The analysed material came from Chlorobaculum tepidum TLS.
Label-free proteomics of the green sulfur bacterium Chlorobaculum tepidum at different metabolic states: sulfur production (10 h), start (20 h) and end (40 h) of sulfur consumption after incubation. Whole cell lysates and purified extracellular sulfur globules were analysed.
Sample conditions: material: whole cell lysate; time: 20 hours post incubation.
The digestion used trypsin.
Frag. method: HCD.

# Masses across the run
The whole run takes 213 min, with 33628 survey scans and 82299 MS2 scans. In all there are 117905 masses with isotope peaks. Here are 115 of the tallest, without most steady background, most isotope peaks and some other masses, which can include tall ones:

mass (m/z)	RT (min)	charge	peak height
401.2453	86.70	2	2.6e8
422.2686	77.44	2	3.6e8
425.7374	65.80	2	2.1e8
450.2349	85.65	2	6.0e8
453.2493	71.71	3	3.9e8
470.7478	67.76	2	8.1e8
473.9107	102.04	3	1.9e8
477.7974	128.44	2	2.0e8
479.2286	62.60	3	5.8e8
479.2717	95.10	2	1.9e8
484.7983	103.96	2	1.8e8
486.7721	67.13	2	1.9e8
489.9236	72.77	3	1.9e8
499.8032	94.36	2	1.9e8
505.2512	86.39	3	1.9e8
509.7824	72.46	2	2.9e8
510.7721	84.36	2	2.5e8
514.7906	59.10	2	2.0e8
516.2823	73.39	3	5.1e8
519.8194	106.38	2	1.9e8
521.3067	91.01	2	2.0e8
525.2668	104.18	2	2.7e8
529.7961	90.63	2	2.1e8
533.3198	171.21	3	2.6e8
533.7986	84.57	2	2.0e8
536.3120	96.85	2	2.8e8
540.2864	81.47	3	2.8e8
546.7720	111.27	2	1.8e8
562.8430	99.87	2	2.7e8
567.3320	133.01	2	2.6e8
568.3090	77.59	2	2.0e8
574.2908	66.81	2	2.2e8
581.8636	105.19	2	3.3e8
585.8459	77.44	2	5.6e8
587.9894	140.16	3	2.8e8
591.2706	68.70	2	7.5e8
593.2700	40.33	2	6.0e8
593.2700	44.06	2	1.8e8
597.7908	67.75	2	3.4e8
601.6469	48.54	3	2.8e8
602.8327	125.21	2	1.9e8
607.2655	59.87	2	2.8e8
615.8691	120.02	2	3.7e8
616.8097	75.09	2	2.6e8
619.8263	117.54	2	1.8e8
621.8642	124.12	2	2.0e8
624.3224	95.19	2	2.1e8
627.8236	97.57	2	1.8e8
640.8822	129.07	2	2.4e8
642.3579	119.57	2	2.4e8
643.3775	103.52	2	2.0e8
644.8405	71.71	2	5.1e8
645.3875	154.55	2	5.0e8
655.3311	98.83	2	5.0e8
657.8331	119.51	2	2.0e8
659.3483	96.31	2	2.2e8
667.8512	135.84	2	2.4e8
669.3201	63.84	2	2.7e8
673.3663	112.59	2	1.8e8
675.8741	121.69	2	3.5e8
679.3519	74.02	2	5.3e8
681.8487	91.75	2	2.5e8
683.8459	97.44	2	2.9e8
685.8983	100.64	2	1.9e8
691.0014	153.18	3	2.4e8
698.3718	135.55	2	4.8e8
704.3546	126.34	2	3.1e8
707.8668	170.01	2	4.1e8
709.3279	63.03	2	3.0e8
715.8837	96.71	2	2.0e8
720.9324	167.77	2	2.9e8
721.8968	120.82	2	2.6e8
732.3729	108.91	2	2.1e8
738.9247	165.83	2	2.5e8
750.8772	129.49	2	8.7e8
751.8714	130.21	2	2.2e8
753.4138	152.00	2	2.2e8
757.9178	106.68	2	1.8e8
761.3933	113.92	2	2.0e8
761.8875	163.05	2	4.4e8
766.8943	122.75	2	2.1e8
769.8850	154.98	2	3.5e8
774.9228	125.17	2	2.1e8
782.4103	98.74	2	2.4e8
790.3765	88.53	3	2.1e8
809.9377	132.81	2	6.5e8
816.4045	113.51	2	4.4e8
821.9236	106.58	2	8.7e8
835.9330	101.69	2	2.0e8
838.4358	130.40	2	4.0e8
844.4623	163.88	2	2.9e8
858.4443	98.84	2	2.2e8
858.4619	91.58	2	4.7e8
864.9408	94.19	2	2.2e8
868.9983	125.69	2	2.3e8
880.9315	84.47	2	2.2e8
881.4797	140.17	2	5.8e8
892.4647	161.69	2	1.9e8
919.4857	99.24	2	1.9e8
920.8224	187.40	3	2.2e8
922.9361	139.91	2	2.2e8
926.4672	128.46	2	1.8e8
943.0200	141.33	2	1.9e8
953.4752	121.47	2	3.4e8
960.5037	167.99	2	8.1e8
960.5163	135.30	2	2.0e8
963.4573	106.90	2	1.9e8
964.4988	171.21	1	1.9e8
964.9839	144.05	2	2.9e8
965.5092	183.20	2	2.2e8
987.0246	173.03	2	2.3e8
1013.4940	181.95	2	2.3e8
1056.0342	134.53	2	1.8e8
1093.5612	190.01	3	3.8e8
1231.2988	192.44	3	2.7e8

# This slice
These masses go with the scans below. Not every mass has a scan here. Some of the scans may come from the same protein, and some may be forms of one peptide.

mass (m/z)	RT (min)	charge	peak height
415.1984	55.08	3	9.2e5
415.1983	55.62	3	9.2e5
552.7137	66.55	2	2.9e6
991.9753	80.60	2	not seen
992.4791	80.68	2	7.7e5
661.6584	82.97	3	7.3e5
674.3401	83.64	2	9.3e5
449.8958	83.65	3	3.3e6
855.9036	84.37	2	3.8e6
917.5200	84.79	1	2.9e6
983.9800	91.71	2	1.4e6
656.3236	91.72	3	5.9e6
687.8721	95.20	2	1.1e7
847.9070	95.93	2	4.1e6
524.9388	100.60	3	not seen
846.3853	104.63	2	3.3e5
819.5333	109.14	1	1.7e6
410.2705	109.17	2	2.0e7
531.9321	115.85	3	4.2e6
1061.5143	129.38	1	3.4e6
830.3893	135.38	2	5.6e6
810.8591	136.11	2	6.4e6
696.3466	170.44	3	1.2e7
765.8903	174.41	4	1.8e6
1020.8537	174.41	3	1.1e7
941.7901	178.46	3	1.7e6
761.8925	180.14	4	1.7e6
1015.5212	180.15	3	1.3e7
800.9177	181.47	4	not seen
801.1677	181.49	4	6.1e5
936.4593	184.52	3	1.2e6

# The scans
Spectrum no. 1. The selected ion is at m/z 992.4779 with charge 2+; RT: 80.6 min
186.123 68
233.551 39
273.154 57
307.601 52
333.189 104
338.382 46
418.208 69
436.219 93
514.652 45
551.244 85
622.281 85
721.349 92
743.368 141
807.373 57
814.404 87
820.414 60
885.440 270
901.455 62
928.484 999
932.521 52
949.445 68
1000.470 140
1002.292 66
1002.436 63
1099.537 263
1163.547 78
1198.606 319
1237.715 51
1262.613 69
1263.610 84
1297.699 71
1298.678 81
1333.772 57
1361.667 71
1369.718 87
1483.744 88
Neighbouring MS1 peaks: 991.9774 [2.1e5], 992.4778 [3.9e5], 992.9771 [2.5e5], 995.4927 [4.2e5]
Ion assignments:
| m/z | ion |
|---|---|
| 807.373 | y7 |
| 949.445 | y9 |
| 1163.547 | y11 |
| 1262.613 | y12 |
| 1361.667 | y13 |
| 273.154 | b3 |
| 436.219 | b4 |
| 551.244 | b5 |
| 622.281 | b6 |
| 721.349 | b7 |
| 820.414 | b8 |
| 743.368 | y7-CH4SO |
| 814.404 | y8-CH4SO |
| 885.440 | y9-CH4SO |
| 1000.470 | y10-CH4SO |
| 1099.537 | y11-CH4SO |
| 1198.606 | y12-CH4SO |
| 1483.744 | y15-CH4SO |
| 418.208 | b4-H2O |
| 1263.610 | y12 iso1 |
Top candidate: SGKYDAVVVDAAPTGETM[+15.9949]R with an M+1 precursor
Est. probability: 0.90
From: arsenite-transporting ATPase (CT1939, Q8KB52)

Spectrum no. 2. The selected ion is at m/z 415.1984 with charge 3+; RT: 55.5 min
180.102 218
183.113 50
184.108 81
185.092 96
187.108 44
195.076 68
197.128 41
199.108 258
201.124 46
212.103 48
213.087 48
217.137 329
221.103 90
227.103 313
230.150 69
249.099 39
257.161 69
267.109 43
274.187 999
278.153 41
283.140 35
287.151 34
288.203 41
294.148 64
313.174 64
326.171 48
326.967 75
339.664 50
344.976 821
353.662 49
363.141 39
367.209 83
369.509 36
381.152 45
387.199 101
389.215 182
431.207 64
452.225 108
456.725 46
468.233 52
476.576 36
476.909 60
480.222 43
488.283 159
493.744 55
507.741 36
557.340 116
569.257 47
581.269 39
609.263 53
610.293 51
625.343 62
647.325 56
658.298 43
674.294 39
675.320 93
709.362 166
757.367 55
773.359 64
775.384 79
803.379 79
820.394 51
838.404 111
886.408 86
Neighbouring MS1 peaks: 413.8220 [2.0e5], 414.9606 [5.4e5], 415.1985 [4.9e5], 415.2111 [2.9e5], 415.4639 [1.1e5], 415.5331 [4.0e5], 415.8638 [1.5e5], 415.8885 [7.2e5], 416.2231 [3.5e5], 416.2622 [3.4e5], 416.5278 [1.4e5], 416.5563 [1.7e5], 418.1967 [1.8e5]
Ion assignments:
| m/z | ion |
|---|---|
| 294.148 | y2 |
| 431.207 | y3 |
| 674.294 | y5 |
| 773.359 | y6 |
| 230.150 | y2-CH4SO |
| 367.209 | y3-CH4SO |
| 610.293 | y5-CH4SO |
| 709.362 | y6-CH4SO |
| 838.404 | y7-CH4SO |
| 217.137 | a2 |
Top candidate: LMPEVNEHM[+15.9949]K
Est. probability: 0.45
Alternatives: LM[+15.9949]PEVNEHMK, probability 0.40
Localization is not certain.
From: arsenite-transporting ATPase (CT1939, Q8KB52)

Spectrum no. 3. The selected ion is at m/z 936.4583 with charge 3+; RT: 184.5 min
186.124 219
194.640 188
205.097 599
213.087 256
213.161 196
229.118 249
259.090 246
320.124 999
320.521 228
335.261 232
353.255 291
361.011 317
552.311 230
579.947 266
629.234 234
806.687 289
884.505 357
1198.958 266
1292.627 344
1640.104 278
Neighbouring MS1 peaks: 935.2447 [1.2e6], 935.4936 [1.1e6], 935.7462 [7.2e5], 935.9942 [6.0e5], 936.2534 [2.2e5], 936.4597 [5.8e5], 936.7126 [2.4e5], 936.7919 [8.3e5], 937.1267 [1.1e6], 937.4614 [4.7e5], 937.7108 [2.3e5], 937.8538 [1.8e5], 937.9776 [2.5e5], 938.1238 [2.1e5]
Ion assignments:
| m/z | ion |
|---|---|
| 884.505 | y8 |
| 205.097 | b2 |
| 320.124 | b3 |
Top candidate: GFDLMVNVFGADHIDEYPDVLEALK
Est. probability: 0.60
From: Arginine--tRNA ligase (argS, Q8KGF3), if the peptide is right

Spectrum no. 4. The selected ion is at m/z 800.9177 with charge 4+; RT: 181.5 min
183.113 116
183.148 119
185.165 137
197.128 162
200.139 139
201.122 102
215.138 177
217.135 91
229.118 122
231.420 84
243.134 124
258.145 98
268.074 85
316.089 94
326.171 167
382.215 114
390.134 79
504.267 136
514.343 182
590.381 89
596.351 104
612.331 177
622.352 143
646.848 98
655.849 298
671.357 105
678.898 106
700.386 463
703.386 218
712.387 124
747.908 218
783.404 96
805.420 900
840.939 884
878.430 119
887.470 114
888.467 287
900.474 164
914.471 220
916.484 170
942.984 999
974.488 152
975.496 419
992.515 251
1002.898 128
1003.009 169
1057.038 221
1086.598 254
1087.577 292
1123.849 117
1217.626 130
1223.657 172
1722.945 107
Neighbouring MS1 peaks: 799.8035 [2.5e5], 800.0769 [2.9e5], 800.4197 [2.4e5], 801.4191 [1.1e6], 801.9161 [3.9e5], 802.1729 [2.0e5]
Ion assignments:
| m/z | ion |
|---|---|
| 504.267 | y4 |
| 700.386 | y6 |
| 888.467 | y8 |
| 975.496 | y9 |
| 1217.626 | y11 |
| 916.484 | b8 |
| 1086.598 | b10 |
| 1223.657 | b11 |
| 612.331 | b11 2+ |
| 655.849 | b12 2+ |
| 712.387 | b13 2+ |
| 747.908 | b14 2+ |
| 805.420 | b15 2+ |
| 840.939 | b16 2+ |
| 914.471 | b17 2+ |
| 942.984 | b18 2+ |
| 992.515 | b19 2+ |
| 1057.038 | b20 2+ |
| 258.145 | y2-H2O |
| 596.351 | b5-NH3 |
| 646.848 | b12-H2O 2+ |
| 703.386 | b13-H2O 2+ |
| 183.113 | internal-SL-H2O |
| 197.128 | internal-PV |
| 201.122 | internal-SL |
| 215.138 | internal-EL-CO |
| 229.118 | internal-VE |
| 243.134 | internal-EL |
| 326.171 | internal-PVE |
Top candidate: RVLIMSTDVAHSLADAFGVELSSTPVEVEK
Est. probability: 0.99
From: arsenite-transporting ATPase (CT1939, Q8KB52)

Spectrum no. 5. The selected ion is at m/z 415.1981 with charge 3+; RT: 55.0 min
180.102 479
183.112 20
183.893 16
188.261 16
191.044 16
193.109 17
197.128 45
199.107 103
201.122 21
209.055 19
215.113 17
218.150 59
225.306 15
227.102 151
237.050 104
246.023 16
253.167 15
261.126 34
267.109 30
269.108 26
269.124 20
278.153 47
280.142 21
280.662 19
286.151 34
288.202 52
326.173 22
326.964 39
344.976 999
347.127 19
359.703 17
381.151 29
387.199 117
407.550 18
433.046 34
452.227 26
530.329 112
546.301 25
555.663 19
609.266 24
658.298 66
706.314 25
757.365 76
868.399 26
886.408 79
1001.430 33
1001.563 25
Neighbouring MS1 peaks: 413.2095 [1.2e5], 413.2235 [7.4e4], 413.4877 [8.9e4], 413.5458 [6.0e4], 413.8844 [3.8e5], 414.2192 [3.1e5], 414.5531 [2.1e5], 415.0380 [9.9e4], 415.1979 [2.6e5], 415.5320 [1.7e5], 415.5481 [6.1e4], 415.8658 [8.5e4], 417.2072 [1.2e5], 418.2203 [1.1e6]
Ion assignments:
| m/z | ion |
|---|---|
| 278.153 | y2 |
| 658.298 | y5 |
| 757.365 | y6 |
| 886.408 | y7 |
| 261.126 | b2 |
| 868.399 | y7-H2O |
| 197.128 | b2-CH4SO |
Top candidate: LM[+15.9949]PEVNEHMK
Est. probability: 0.90
From: arsenite-transporting ATPase (CT1939, Q8KB52)

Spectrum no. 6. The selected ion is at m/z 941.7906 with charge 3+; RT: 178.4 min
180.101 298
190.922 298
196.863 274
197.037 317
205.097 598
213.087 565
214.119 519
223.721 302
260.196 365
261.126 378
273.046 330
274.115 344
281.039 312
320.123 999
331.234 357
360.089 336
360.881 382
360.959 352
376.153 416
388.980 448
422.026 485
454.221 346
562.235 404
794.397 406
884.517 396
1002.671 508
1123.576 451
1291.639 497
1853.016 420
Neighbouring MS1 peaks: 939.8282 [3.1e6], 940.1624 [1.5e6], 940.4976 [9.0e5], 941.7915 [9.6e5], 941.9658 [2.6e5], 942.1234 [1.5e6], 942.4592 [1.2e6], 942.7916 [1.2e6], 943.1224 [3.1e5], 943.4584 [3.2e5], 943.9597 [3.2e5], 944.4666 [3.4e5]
Ion assignments:
| m/z | ion |
|---|---|
| 260.196 | y2 |
| 331.234 | y3 |
| 1291.639 | y11 |
| 205.097 | b2 |
| 320.123 | b3 |
| 562.235 | b5-H2O |
| 376.153 | internal-DLM[+15.9949] |
Top candidate: GFDLM[+15.9949]VNVFGADHIDEYPDVLEALK
Est. probability: 0.90
From: Arginine--tRNA ligase (argS, Q8KGF3)

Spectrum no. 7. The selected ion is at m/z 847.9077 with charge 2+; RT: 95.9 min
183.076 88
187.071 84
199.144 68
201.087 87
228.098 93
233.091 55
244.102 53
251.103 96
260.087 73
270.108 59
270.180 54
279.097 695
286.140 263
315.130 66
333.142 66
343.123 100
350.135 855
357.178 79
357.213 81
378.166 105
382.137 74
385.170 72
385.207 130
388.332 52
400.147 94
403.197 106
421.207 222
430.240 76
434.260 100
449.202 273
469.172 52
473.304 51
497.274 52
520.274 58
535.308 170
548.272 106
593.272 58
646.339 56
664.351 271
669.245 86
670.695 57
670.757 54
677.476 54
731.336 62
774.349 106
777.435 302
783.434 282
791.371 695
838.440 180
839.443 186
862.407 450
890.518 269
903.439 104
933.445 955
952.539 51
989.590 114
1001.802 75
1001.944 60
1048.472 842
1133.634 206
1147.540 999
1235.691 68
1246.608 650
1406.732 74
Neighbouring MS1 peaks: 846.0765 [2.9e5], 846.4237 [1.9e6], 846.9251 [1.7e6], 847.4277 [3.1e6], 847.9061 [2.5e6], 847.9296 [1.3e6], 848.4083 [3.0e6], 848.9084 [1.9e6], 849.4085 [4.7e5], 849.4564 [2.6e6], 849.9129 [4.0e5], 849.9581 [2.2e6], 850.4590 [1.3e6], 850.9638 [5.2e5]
Ion assignments:
| m/z | ion |
|---|---|
| 593.272 | y5 |
| 791.371 | y7 |
| 862.407 | y8 |
| 933.445 | y9 |
| 1048.472 | y10 |
| 1147.540 | y11 |
| 1246.608 | y12 |
| 279.097 | b2 |
| 350.135 | b3 |
| 449.202 | b4 |
| 548.272 | b5 |
| 774.349 | y7-NH3 |
| 251.103 | a2 |
| 421.207 | a4 |
| 520.274 | a5 |
| 187.071 | internal-DA |
| 199.144 | internal-VV |
| 270.180 | internal-AVV |
| 286.140 | internal-DAV |
| 357.178 | internal-VDAA |
| 385.170 | internal-PTGE |
| 385.207 | internal-DAVV |
Top candidate: YDAVVVDAAPTGETMR
Est. probability: 0.99
From: arsenite-transporting ATPase (CT1939, Q8KB52)

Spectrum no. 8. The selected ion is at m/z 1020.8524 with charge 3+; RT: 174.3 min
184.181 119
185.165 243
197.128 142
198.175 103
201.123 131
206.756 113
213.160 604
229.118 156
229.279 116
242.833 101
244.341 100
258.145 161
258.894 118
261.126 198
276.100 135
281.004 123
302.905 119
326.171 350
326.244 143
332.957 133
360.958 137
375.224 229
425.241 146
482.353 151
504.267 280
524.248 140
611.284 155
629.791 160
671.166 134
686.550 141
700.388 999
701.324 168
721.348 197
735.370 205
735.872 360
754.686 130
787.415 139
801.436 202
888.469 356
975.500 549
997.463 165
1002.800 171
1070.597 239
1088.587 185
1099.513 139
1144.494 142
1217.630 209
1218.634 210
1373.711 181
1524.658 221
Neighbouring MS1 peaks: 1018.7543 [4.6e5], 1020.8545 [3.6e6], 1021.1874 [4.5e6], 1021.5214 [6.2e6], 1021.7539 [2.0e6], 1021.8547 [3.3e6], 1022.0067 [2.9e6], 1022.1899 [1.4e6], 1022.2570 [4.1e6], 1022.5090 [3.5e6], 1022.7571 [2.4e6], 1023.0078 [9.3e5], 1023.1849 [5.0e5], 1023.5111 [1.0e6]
Relative to scan 4, the neutral mass is about 140.11 Da lighter. The peaks in common include scan 4's y4, y6, y8, y9 and y11. Moved by the same mass, divided by the ion's charge: that scan's b15 2+ to 735.370 (b14 2+ here).
Ion assignments:
| m/z | ion |
|---|---|
| 375.224 | y3 |
| 504.267 | y4 |
| 700.388 | y6 |
| 801.436 | y7 |
| 888.469 | y8 |
| 975.500 | y9 |
| 1088.587 | y10 |
| 1217.630 | y11 |
| 1373.711 | y13 |
| 213.160 | b2 |
| 326.244 | b3 |
| 735.370 | b14 2+ |
| 258.145 | y2-H2O |
| 787.415 | y15-H2O 2+ |
| 185.165 | a2 |
| 197.128 | internal-PV |
| 201.123 | internal-SL |
| 229.118 | internal-VE |
| 261.126 | internal-IM[+15.9949] |
| 326.171 | internal-PVE |
| 425.241 | internal-PVEV |
| 735.872 | b14 2+ iso1 |
| 1218.634 | y11 iso1 |
Top candidate: VLIM[+15.9949]STDVAHSLADAFGVELSSTPVEVEK
Est. probability: 0.90
From: arsenite-transporting ATPase (CT1939, Q8KB52)

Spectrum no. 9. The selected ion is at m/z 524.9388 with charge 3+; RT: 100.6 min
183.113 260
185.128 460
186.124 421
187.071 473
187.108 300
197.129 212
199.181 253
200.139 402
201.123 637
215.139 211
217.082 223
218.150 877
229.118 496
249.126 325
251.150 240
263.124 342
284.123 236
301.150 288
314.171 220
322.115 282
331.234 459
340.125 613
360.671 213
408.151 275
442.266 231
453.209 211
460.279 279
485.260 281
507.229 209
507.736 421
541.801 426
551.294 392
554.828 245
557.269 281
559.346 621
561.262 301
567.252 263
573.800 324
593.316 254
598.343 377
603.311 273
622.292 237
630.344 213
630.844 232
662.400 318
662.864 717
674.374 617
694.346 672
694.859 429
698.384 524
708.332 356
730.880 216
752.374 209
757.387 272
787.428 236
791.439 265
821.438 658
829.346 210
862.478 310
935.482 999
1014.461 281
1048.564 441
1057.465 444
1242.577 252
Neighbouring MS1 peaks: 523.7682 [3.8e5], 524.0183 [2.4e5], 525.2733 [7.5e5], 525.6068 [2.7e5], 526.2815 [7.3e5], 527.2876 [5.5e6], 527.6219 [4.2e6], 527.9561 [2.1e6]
Ion assignments:
| m/z | ion |
|---|---|
| 218.150 | y2 |
| 331.234 | y3 |
| 460.279 | y4 |
| 559.346 | y5 |
| 674.374 | y6 |
| 821.438 | y7 |
| 935.482 | y8 |
| 1048.564 | y9 |
| 593.316 | y10 2+ |
| 694.346 | y12 2+ |
| 186.124 | b2 |
| 301.150 | b3 |
| 263.124 | b5 2+ |
| 752.374 | b7 |
| 1014.461 | b9 |
| 507.736 | b9 2+ |
| 557.269 | b10 2+ |
| 1242.577 | b11 |
| 200.139 | y2-H2O |
| 201.123 | y2-NH3 |
| 442.266 | y4-H2O |
| 284.123 | b3-NH3 |
| 507.229 | b5-H2O |
| 185.128 | internal-LA |
| 229.118 | internal-VE |
| 251.150 | internal-HL |
| 314.171 | internal-ELA |
| 322.115 | internal-DSH-H2O |
| 340.125 | internal-DSH |
| 453.209 | internal-DSHL |
Top candidate: GKDSHLNFDVELAK
Est. probability: 0.99
From: Arginine--tRNA ligase (argS, Q8KGF3)

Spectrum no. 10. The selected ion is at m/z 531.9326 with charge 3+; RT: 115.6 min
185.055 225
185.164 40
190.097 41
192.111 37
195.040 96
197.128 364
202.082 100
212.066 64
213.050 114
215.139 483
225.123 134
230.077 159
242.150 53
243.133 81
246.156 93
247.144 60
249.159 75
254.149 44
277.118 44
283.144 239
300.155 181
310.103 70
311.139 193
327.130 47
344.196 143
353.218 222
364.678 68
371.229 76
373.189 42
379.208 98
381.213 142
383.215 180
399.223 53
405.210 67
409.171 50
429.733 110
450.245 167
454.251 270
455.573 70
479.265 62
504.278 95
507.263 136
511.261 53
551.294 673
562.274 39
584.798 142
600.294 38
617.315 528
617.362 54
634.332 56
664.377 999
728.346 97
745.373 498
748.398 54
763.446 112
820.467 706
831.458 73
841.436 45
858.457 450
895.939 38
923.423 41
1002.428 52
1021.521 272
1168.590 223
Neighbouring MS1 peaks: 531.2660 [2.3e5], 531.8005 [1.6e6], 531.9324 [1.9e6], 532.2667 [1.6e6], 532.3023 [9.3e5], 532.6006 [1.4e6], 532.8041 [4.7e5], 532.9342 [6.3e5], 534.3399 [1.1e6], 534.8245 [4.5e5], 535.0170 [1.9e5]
Ion assignments:
| m/z | ion |
|---|---|
| 246.156 | y2 |
| 383.215 | y3 |
| 192.111 | y3 2+ |
| 454.251 | y4 |
| 617.315 | y5 |
| 745.373 | y6 |
| 373.189 | y6 2+ |
| 858.457 | y7 |
| 429.733 | y7 2+ |
| 1021.521 | y8 |
| 511.261 | y8 2+ |
| 1168.590 | y9 |
| 584.798 | y9 2+ |
| 634.332 | y10 2+ |
| 455.573 | y11 3+ |
| 230.077 | b2 |
| 327.130 | b3 |
| 600.294 | y5-NH3 |
| 728.346 | y6-NH3 |
| 364.678 | y6-NH3 2+ |
| 841.436 | y7-NH3 |
| 212.066 | b2-H2O |
| 213.050 | b2-NH3 |
| 310.103 | b3-NH3 |
| 409.171 | b4-NH3 |
| 202.082 | a2 |
| 344.196 | internal-PVF |
| 405.210 | internal-YLQ |
| 507.263 | internal-PVFY |
| 748.398 | internal-PVFYLQ |
Top candidate: DNPVFYLQYAHAR
Est. probability: 0.99
From: Arginine--tRNA ligase (argS, Q8KGF3)
Probable co-eluting peptide: ELGVITAGFR, charge 2, m/z 531.80; its peaks: b2 243.133, b3 300.155, y3 379.208, b4 399.223, y4 450.245, y5 551.294, y6 664.377, y7 763.446, y8 820.467

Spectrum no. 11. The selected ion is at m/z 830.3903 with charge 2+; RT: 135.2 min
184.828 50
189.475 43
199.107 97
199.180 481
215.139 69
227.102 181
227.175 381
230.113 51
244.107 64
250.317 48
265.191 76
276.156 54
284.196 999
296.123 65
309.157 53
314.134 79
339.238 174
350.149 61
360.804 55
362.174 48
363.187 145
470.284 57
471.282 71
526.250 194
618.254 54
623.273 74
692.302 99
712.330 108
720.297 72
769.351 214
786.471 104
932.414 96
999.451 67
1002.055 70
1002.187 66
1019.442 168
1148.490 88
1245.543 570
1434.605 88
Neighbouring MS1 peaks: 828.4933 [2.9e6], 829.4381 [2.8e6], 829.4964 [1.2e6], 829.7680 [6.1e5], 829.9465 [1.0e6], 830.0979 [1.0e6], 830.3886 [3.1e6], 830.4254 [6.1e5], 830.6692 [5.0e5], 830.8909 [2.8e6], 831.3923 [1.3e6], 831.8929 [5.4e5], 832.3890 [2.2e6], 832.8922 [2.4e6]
Ion assignments:
| m/z | ion |
|---|---|
| 276.156 | y2 |
| 363.187 | y3 |
| 526.250 | y4 |
| 712.330 | y5 |
| 769.351 | y6 |
| 932.414 | y7 |
| 1019.442 | y8 |
| 1148.490 | y9 |
| 1245.543 | y10 |
| 623.273 | y10 2+ |
| 227.175 | b2 |
| 284.196 | b3 |
| 199.180 | a2 |
| 199.107 | internal-PE-CO |
| 227.102 | internal-PE |
| 244.107 | internal-GW |
| 296.123 | internal-PES-H2O |
| 314.134 | internal-PES |
| 350.149 | internal-WY |
| 720.297 | internal-PESYGW |
Top candidate: LLGMPESYGWYSEK
Est. probability: 0.99
From: arsenite-transporting ATPase (CT1939, Q8KB52)

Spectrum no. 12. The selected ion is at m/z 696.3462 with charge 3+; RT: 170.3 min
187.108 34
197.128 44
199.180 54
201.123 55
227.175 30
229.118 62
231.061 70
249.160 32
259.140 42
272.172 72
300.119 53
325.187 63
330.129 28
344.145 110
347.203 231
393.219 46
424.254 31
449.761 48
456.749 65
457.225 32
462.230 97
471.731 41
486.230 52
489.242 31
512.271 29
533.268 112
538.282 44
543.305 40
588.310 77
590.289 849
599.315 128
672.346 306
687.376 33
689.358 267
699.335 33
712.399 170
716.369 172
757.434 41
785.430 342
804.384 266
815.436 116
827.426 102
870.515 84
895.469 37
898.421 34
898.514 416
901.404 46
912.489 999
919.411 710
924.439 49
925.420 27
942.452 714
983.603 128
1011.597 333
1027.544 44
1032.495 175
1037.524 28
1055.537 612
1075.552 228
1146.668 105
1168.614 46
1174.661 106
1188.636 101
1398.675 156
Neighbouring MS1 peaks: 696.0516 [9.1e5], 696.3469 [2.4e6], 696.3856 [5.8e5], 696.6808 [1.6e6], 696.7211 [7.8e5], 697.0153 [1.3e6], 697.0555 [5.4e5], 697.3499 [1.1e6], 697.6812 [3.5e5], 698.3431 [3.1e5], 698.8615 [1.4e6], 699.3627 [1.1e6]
Ion assignments:
| m/z | ion |
|---|---|
| 347.203 | y3 |
| 462.230 | y4 |
| 533.268 | y5 |
| 590.289 | y6 |
| 689.358 | y7 |
| 804.384 | y8 |
| 919.411 | y9 |
| 1032.495 | y10 |
| 486.230 | b5 |
| 599.315 | b6 |
| 712.399 | b7 |
| 827.426 | b8 |
| 942.452 | b9 |
| 471.731 | b9 2+ |
| 1055.537 | b10 |
| 1168.614 | b11 |
| 1398.675 | b13 |
| 259.140 | y2-NH3 |
| 901.404 | y9-H2O |
| 924.439 | b9-H2O |
| 925.420 | b9-NH3 |
| 1037.524 | b10-H2O |
| 272.172 | a3 |
| 1027.544 | a10 |
| 199.180 | internal-LL-CO |
| 201.123 | internal-DL-CO |
| 227.175 | internal-LL |
| 229.118 | internal-DL |
| 231.061 | internal-DD |
| 330.129 | internal-DDV |
| 344.145 | internal-LDD |
Top candidate: KGNADLLDDLIDDVGADATR
Est. probability: 0.99
From: Arginine--tRNA ligase (argS, Q8KGF3)
Probable co-eluting peptide: RFPAAELLLYPVQVQGER, charge 3, m/z 696.05; its peaks: y4 489.242, b5 543.305, y5 588.310, b6 672.346, y6 716.369, b7 785.430, y7 815.436, b8 898.514, y8 912.489, b9 1011.597, y9 1075.552, b10 1174.661, y10 1188.636

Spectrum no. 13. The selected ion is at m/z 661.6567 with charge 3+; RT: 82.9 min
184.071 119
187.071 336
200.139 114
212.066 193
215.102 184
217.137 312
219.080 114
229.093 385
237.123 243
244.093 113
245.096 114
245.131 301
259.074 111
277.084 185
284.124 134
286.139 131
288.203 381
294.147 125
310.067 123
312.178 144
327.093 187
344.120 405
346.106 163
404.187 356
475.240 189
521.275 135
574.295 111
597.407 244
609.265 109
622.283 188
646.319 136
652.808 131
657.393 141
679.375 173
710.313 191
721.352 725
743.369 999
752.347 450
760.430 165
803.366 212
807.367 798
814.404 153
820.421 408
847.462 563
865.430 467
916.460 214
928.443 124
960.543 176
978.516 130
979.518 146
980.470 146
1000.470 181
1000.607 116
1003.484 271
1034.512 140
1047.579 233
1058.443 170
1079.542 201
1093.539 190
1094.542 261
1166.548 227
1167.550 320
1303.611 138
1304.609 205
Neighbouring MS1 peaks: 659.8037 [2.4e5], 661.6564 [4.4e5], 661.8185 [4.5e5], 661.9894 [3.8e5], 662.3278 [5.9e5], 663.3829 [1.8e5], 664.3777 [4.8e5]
Ion assignments:
| m/z | ion |
|---|---|
| 609.265 | y5 |
| 710.313 | y6 |
| 807.367 | y7 |
| 404.187 | y7 2+ |
| 622.283 | b6 |
| 721.352 | b7 |
| 820.421 | b8 |
| 1034.512 | b10 |
| 646.319 | y6-CH4SO |
| 743.369 | y7-CH4SO |
| 814.404 | y8-CH4SO |
| 1000.470 | y10-CH4SO |
Top candidate: SGKYDAVVVDAAPTGETM[+15.9949]R
Est. probability: 0.90
From: arsenite-transporting ATPase (CT1939, Q8KB52)

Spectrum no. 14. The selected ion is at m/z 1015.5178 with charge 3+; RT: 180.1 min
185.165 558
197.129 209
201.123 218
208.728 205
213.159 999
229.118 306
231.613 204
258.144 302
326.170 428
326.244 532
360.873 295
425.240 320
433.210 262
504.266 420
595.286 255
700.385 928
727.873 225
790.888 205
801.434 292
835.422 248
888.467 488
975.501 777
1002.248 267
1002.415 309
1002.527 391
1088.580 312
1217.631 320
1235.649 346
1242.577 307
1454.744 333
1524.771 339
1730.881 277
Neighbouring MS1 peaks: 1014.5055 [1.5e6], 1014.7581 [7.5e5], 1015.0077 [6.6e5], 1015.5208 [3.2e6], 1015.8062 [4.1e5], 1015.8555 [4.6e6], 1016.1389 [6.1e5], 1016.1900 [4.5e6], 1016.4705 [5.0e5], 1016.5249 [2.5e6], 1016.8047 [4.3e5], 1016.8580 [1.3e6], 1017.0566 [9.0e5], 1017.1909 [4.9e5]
Relative to scan 8, this peptide measures about 16.00 Da lighter. Recurring here: scan 8's b3, y4, y6, y7, y8, y9, y10 and y11.
Ion assignments:
| m/z | ion |
|---|---|
| 504.266 | y4 |
| 700.385 | y6 |
| 801.434 | y7 |
| 888.467 | y8 |
| 975.501 | y9 |
| 1088.580 | y10 |
| 1217.631 | y11 |
| 213.159 | b2 |
| 326.244 | b3 |
| 1524.771 | b15 |
| 258.144 | y2-H2O |
| 185.165 | a2 |
| 197.129 | internal-PV |
| 201.123 | internal-SL |
| 229.118 | internal-VE |
| 326.170 | internal-PVE |
| 425.240 | internal-PVEV |
| 433.210 | internal-IMST |
Top candidate: VLIMSTDVAHSLADAFGVELSSTPVEVEK
Est. probability: 0.90
From: arsenite-transporting ATPase (CT1939, Q8KB52)

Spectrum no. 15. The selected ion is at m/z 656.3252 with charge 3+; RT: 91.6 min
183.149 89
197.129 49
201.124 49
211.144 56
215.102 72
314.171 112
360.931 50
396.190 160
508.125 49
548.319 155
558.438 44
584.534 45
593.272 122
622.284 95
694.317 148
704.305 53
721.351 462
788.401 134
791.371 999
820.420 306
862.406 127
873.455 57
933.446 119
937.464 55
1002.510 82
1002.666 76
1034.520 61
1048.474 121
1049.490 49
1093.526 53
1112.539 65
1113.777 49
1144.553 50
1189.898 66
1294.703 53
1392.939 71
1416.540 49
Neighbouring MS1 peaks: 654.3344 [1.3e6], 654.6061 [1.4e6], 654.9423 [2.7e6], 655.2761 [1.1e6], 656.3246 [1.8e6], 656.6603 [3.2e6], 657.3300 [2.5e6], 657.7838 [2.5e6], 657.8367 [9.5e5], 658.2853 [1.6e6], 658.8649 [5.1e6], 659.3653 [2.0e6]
Compared with scan 13, this peptide measures about 15.99 Da lighter. Shared peaks include that scan's b6, b7, b8 and b10. Shifted by that mass, divided by the ion's charge: scan 13's y5 to 593.272, y6 to 694.317, y7 to 791.371, y7 2+ to 396.190.
Ion assignments:
| m/z | ion |
|---|---|
| 593.272 | y5 |
| 694.317 | y6 |
| 791.371 | y7 |
| 396.190 | y7 2+ |
| 862.406 | y8 |
| 933.446 | y9 |
| 1048.474 | y10 |
| 622.284 | b6 |
| 721.351 | b7 |
| 820.420 | b8 |
| 1034.520 | b10 |
| 215.102 | internal-VD |
| 314.171 | internal-VVD |
Top candidate: SGKYDAVVVDAAPTGETMR
Est. probability: 0.99
From: arsenite-transporting ATPase (CT1939, Q8KB52)

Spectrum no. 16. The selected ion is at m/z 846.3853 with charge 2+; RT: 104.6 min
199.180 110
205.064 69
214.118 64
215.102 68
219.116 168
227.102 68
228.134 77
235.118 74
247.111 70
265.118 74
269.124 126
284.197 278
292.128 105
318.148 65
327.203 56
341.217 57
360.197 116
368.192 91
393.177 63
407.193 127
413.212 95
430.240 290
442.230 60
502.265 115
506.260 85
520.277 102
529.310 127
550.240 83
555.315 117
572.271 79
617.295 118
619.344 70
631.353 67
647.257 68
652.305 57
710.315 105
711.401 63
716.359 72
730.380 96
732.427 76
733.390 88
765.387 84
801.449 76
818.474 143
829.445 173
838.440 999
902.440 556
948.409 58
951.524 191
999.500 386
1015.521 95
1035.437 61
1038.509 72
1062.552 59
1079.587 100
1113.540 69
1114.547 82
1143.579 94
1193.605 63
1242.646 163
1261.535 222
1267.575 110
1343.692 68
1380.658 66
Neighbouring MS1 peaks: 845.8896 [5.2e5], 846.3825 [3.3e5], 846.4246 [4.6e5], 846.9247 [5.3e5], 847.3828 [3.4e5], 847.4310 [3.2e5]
Ion assignments: no assignments
Top candidate: unknown

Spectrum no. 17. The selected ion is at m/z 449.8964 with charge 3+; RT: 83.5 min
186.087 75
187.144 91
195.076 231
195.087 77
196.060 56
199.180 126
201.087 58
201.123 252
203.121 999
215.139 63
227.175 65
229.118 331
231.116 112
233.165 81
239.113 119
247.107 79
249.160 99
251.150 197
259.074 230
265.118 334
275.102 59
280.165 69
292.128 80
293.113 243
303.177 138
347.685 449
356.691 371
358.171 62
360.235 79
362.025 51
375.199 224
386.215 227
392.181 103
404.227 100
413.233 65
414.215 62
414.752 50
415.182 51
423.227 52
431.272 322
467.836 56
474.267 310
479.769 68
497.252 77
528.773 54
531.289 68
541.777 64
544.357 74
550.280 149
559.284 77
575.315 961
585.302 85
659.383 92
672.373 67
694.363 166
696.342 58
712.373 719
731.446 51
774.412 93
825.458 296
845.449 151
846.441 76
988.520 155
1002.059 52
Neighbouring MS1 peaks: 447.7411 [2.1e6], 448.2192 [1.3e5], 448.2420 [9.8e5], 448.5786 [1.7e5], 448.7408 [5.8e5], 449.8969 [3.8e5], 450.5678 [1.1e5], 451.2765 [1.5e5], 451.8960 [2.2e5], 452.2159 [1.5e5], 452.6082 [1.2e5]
Ion assignments:
| m/z | ion |
|---|---|
| 375.199 | y3 |
| 474.267 | y4 |
| 575.315 | y5 |
| 712.373 | y6 |
| 356.691 | y6 2+ |
| 825.458 | y7 |
| 413.233 | y7 2+ |
| 988.520 | y8 |
| 559.284 | y9 2+ |
| 231.116 | b2 |
| 358.171 | y3-NH3 |
| 694.363 | y6-H2O |
| 347.685 | y6-H2O 2+ |
| 404.227 | y7-H2O 2+ |
| 550.280 | y9-H2O 2+ |
| 203.121 | a2 |
| 201.087 | internal-AE |
| 201.123 | internal-TV |
| 229.118 | internal-VE |
| 239.113 | internal-HT |
| 251.150 | internal-LH |
| 265.118 | internal-EY-CO |
| 275.102 | internal-EY-H2O |
| 293.113 | internal-EY |
| 392.181 | internal-VEY |
| 414.215 | internal-YLH |
Top candidate: MVEYLHTVAER
Est. probability: 0.99
From: Arginine--tRNA ligase (argS, Q8KGF3)

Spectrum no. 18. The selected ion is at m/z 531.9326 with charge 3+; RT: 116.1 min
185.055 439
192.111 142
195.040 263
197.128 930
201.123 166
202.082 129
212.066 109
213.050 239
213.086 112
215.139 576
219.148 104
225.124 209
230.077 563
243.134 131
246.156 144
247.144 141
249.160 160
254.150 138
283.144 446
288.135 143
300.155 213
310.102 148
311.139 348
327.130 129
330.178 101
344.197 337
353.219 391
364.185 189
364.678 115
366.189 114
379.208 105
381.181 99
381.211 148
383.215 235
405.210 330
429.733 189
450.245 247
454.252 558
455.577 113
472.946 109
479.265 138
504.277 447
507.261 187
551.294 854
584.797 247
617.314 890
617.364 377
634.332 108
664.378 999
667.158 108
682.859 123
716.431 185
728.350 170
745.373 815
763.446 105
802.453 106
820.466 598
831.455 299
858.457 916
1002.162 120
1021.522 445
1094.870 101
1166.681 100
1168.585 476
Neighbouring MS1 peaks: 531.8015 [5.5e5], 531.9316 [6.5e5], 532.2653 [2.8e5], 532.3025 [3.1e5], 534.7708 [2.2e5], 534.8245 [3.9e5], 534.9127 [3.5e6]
The same precursor as scan 10. Shared peaks include scan 10's y6, y7, y7 2+, y8, y9, y9 2+, y10 2+ and y11 3+.
Ion assignments:
| m/z | ion |
|---|---|
| 246.156 | y2 |
| 383.215 | y3 |
| 192.111 | y3 2+ |
| 454.252 | y4 |
| 617.314 | y5 |
| 745.373 | y6 |
| 858.457 | y7 |
| 429.733 | y7 2+ |
| 1021.522 | y8 |
| 1168.585 | y9 |
| 584.797 | y9 2+ |
| 634.332 | y10 2+ |
| 682.859 | y11 2+ |
| 455.577 | y11 3+ |
| 230.077 | b2 |
| 327.130 | b3 |
| 366.189 | y3-NH3 |
| 728.350 | y6-NH3 |
| 364.678 | y6-NH3 2+ |
| 212.066 | b2-H2O |
| 213.050 | b2-NH3 |
| 310.102 | b3-NH3 |
| 202.082 | a2 |
| 344.197 | internal-PVF |
| 405.210 | internal-YLQ |
| 507.261 | internal-PVFY |
Top candidate: DNPVFYLQYAHAR
Est. probability: 0.99
From: Arginine--tRNA ligase (argS, Q8KGF3)
Probable co-eluting peptide: ELGVITAGFR, charge 2, m/z 531.80; its peaks: b2 243.134, b3 300.155, y3 379.208, y4 450.245, y5 551.294, y6 664.378, y7 763.446, y8 820.466

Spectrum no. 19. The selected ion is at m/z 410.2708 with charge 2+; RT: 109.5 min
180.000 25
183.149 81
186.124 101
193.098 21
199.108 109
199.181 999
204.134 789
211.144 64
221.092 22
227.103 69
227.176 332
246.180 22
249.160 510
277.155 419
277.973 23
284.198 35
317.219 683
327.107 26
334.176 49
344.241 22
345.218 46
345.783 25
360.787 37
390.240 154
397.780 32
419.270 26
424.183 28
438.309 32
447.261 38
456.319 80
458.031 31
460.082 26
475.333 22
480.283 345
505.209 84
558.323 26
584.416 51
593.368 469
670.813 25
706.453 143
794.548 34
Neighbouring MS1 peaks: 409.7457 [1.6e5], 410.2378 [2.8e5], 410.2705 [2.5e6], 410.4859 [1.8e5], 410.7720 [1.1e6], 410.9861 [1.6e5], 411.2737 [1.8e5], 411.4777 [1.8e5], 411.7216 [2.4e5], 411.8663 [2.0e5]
Ion assignments:
| m/z | ion |
|---|---|
| 204.134 | y2 |
| 317.219 | y3 |
| 480.283 | y4 |
| 593.368 | y5 |
| 706.453 | y6 |
| 227.176 | b2 |
| 186.124 | y2-H2O |
| 345.218 | y6-NH3 2+ |
| 199.181 | a2 |
| 249.160 | internal-LY-CO |
| 277.155 | internal-LY |
| 334.176 | internal-YLG |
| 390.240 | internal-ILY |
| 447.261 | internal-LYLG |
Top candidate: IILYLGK
Est. probability: 0.99
From: arsenite-transporting ATPase (CT1939, Q8KB52)

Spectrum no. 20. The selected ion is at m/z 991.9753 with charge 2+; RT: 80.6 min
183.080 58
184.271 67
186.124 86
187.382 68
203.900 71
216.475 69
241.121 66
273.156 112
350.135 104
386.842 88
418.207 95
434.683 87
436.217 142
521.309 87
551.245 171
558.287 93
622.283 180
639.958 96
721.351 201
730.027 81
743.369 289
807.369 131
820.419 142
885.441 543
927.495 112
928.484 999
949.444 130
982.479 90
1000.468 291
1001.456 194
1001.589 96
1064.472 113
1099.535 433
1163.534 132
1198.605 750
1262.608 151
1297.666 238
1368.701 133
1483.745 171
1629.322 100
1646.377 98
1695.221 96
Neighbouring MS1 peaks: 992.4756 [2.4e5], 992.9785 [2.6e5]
The same neutral mass as scan 13, in a different charge state, but 2 min earlier. The peaks in common include scan 13's b6, b7, b8 and y7.
Ion assignments:
| m/z | ion |
|---|---|
| 807.369 | y7 |
| 949.444 | y9 |
| 1064.472 | y10 |
| 1163.534 | y11 |
| 1262.608 | y12 |
| 273.156 | b3 |
| 436.217 | b4 |
| 551.245 | b5 |
| 622.283 | b6 |
| 721.351 | b7 |
| 820.419 | b8 |
| 743.369 | y7-CH4SO |
| 885.441 | y9-CH4SO |
| 1000.468 | y10-CH4SO |
| 1099.535 | y11-CH4SO |
| 1198.605 | y12-CH4SO |
| 1483.745 | y15-CH4SO |
| 418.207 | b4-H2O |
| 350.135 | internal-YDA |
Top candidate: SGKYDAVVVDAAPTGETM[+15.9949]R
Est. probability: 0.99
From: arsenite-transporting ATPase (CT1939, Q8KB52)

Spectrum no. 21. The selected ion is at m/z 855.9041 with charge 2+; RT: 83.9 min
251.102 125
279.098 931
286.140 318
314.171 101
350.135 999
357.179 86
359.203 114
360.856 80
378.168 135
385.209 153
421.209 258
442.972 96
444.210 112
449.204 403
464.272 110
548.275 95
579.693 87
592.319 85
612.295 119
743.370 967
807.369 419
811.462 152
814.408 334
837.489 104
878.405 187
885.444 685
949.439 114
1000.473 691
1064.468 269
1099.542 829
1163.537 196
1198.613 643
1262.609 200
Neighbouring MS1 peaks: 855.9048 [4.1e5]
Relative to scan 7, this peptide measures about 15.99 Da heavier. Shared peaks include that scan's b2, b3, b4 and b5. Moved by the same mass: scan 7's y7 to 807.369, y8 to 878.405, y9 to 949.439, y10 to 1064.468, y11 to 1163.537.
Ion assignments:
| m/z | ion |
|---|---|
| 807.369 | y7 |
| 878.405 | y8 |
| 949.439 | y9 |
| 1064.468 | y10 |
| 1163.537 | y11 |
| 1262.609 | y12 |
| 279.098 | b2 |
| 350.135 | b3 |
| 449.204 | b4 |
| 548.275 | b5 |
| 359.203 | y3-CH4SO |
| 743.370 | y7-CH4SO |
| 814.408 | y8-CH4SO |
| 885.444 | y9-CH4SO |
| 1000.473 | y10-CH4SO |
| 1099.542 | y11-CH4SO |
| 1198.613 | y12-CH4SO |
| 251.102 | a2 |
| 421.209 | a4 |
| 286.140 | internal-DAV |
| 314.171 | internal-VVD |
| 357.179 | internal-VDAA |
| 385.209 | internal-DAVV |
Top candidate: YDAVVVDAAPTGETM[+15.9949]R
Est. probability: 0.99
From: arsenite-transporting ATPase (CT1939, Q8KB52)

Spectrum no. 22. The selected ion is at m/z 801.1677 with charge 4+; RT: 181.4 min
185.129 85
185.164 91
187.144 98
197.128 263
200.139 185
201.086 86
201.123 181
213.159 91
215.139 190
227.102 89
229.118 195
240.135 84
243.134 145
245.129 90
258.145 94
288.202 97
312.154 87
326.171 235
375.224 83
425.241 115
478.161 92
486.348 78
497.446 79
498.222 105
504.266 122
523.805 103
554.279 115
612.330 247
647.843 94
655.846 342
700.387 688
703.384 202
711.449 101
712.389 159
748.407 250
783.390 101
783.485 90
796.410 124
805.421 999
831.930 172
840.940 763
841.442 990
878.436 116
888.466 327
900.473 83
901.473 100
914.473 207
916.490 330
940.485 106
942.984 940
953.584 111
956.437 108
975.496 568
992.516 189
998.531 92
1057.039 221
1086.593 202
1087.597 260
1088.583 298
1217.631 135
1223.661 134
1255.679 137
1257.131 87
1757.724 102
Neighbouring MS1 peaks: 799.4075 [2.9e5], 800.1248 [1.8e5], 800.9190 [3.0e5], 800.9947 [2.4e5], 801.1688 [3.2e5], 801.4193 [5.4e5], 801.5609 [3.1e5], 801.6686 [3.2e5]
Ion assignments:
| m/z | ion |
|---|---|
| 375.224 | y3 |
| 504.266 | y4 |
| 700.387 | y6 |
| 888.466 | y8 |
| 975.496 | y9 |
| 1088.583 | y10 |
| 1217.631 | y11 |
| 796.410 | y15 2+ |
| 916.490 | b8 |
| 1086.593 | b10 |
| 1223.661 | b11 |
| 612.330 | b11 2+ |
| 655.846 | b12 2+ |
| 712.389 | b13 2+ |
| 805.421 | b15 2+ |
| 840.940 | b16 2+ |
| 914.473 | b17 2+ |
| 942.984 | b18 2+ |
| 992.516 | b19 2+ |
| 1057.039 | b20 2+ |
| 258.145 | y2-H2O |
| 998.531 | b9-NH3 |
| 703.384 | b13-H2O 2+ |
| 831.930 | b16-H2O 2+ |
| 185.129 | internal-LA |
| 185.164 | internal-VL-CO |
| 197.128 | internal-PV |
| 201.123 | internal-SL |
| 213.159 | internal-VL |
| 215.139 | internal-EL-CO |
| 229.118 | internal-VE |
| 243.134 | internal-EL |
| 245.129 | internal-IM |
| 326.171 | internal-PVE |
| 425.241 | internal-PVEV |
| 554.279 | internal-PVEVE |
| 841.442 | b16 2+ iso1 |
| 1087.597 | b10 iso1 |
Top candidate: RVLIMSTDVAHSLADAFGVELSSTPVEVEK with an M+1 precursor
Est. probability: 0.99
From: arsenite-transporting ATPase (CT1939, Q8KB52)

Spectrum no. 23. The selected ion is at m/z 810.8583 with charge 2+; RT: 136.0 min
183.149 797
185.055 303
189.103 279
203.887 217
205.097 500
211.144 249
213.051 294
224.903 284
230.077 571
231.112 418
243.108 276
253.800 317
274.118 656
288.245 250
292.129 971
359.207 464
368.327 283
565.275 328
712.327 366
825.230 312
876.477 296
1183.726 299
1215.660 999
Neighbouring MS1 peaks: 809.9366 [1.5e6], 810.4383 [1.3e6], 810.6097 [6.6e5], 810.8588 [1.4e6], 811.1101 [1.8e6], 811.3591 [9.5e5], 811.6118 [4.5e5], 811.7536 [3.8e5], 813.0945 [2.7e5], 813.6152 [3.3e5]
Ion assignments: no assignments
Top candidate: unassigned

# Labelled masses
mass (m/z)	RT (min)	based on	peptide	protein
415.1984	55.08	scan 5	LM[+15.9949]PEVNEHMK	arsenite-transporting ATPase (Q8KB52)
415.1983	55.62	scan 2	LMPEVNEHM[+15.9949]K (site uncertain)	arsenite-transporting ATPase (Q8KB52)
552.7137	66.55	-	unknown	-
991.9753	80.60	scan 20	SGKYDAVVVDAAPTGETM[+15.9949]R	arsenite-transporting ATPase (Q8KB52)
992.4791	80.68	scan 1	SGKYDAVVVDAAPTGETM[+15.9949]R with an M+1 precursor	arsenite-transporting ATPase (Q8KB52)
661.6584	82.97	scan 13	SGKYDAVVVDAAPTGETM[+15.9949]R	arsenite-transporting ATPase (Q8KB52)
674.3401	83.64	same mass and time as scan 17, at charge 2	MVEYLHTVAER	argS
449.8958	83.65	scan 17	MVEYLHTVAER	argS
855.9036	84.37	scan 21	YDAVVVDAAPTGETM[+15.9949]R	arsenite-transporting ATPase (Q8KB52)
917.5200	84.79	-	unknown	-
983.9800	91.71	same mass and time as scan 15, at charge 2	SGKYDAVVVDAAPTGETMR	arsenite-transporting ATPase (Q8KB52)
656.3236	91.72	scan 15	SGKYDAVVVDAAPTGETMR	arsenite-transporting ATPase (Q8KB52)
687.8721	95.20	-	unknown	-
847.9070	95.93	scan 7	YDAVVVDAAPTGETMR	arsenite-transporting ATPase (Q8KB52)
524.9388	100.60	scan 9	GKDSHLNFDVELAK	argS
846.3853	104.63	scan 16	unknown	-
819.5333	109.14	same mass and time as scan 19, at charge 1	IILYLGK	arsenite-transporting ATPase (Q8KB52)
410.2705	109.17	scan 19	IILYLGK	arsenite-transporting ATPase (Q8KB52)
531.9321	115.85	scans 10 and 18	DNPVFYLQYAHAR	argS
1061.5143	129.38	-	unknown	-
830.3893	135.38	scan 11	LLGMPESYGWYSEK	arsenite-transporting ATPase (Q8KB52)
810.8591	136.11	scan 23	unknown	-
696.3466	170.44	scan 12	KGNADLLDDLIDDVGADATR	argS
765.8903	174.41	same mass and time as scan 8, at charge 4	VLIM[+15.9949]STDVAHSLADAFGVELSSTPVEVEK	arsenite-transporting ATPase (Q8KB52)
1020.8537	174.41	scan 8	VLIM[+15.9949]STDVAHSLADAFGVELSSTPVEVEK	arsenite-transporting ATPase (Q8KB52)
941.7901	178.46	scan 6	GFDLM[+15.9949]VNVFGADHIDEYPDVLEALK	argS
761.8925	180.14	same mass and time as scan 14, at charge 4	VLIMSTDVAHSLADAFGVELSSTPVEVEK	arsenite-transporting ATPase (Q8KB52)
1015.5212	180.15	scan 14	VLIMSTDVAHSLADAFGVELSSTPVEVEK	arsenite-transporting ATPase (Q8KB52)
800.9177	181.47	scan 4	RVLIMSTDVAHSLADAFGVELSSTPVEVEK	arsenite-transporting ATPase (Q8KB52)
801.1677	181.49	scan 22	RVLIMSTDVAHSLADAFGVELSSTPVEVEK with an M+1 precursor	arsenite-transporting ATPase (Q8KB52)
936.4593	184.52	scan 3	GFDLMVNVFGADHIDEYPDVLEALK (uncertain)	argS, if the peptide is right

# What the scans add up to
- Scans 1, 2, 4, 5, 7, 8, 11, 13, 14, 15, 19, 20, 21 and 22: 7 peptides of arsenite-transporting ATPase (CT1939, Q8KB52). These scans cover residues 3-9, 31-60, 122-154 and 182-191 of its 384 residues.
- Scans 6, 9, 10, 12, 17 and 18: 5 peptides of Arginine--tRNA ligase (argS, Q8KGF3). These scans cover residues 324-348, 380-399, 406-419, 424-436 and 494-504 of its 551 residues. Scan 3 may belong here too.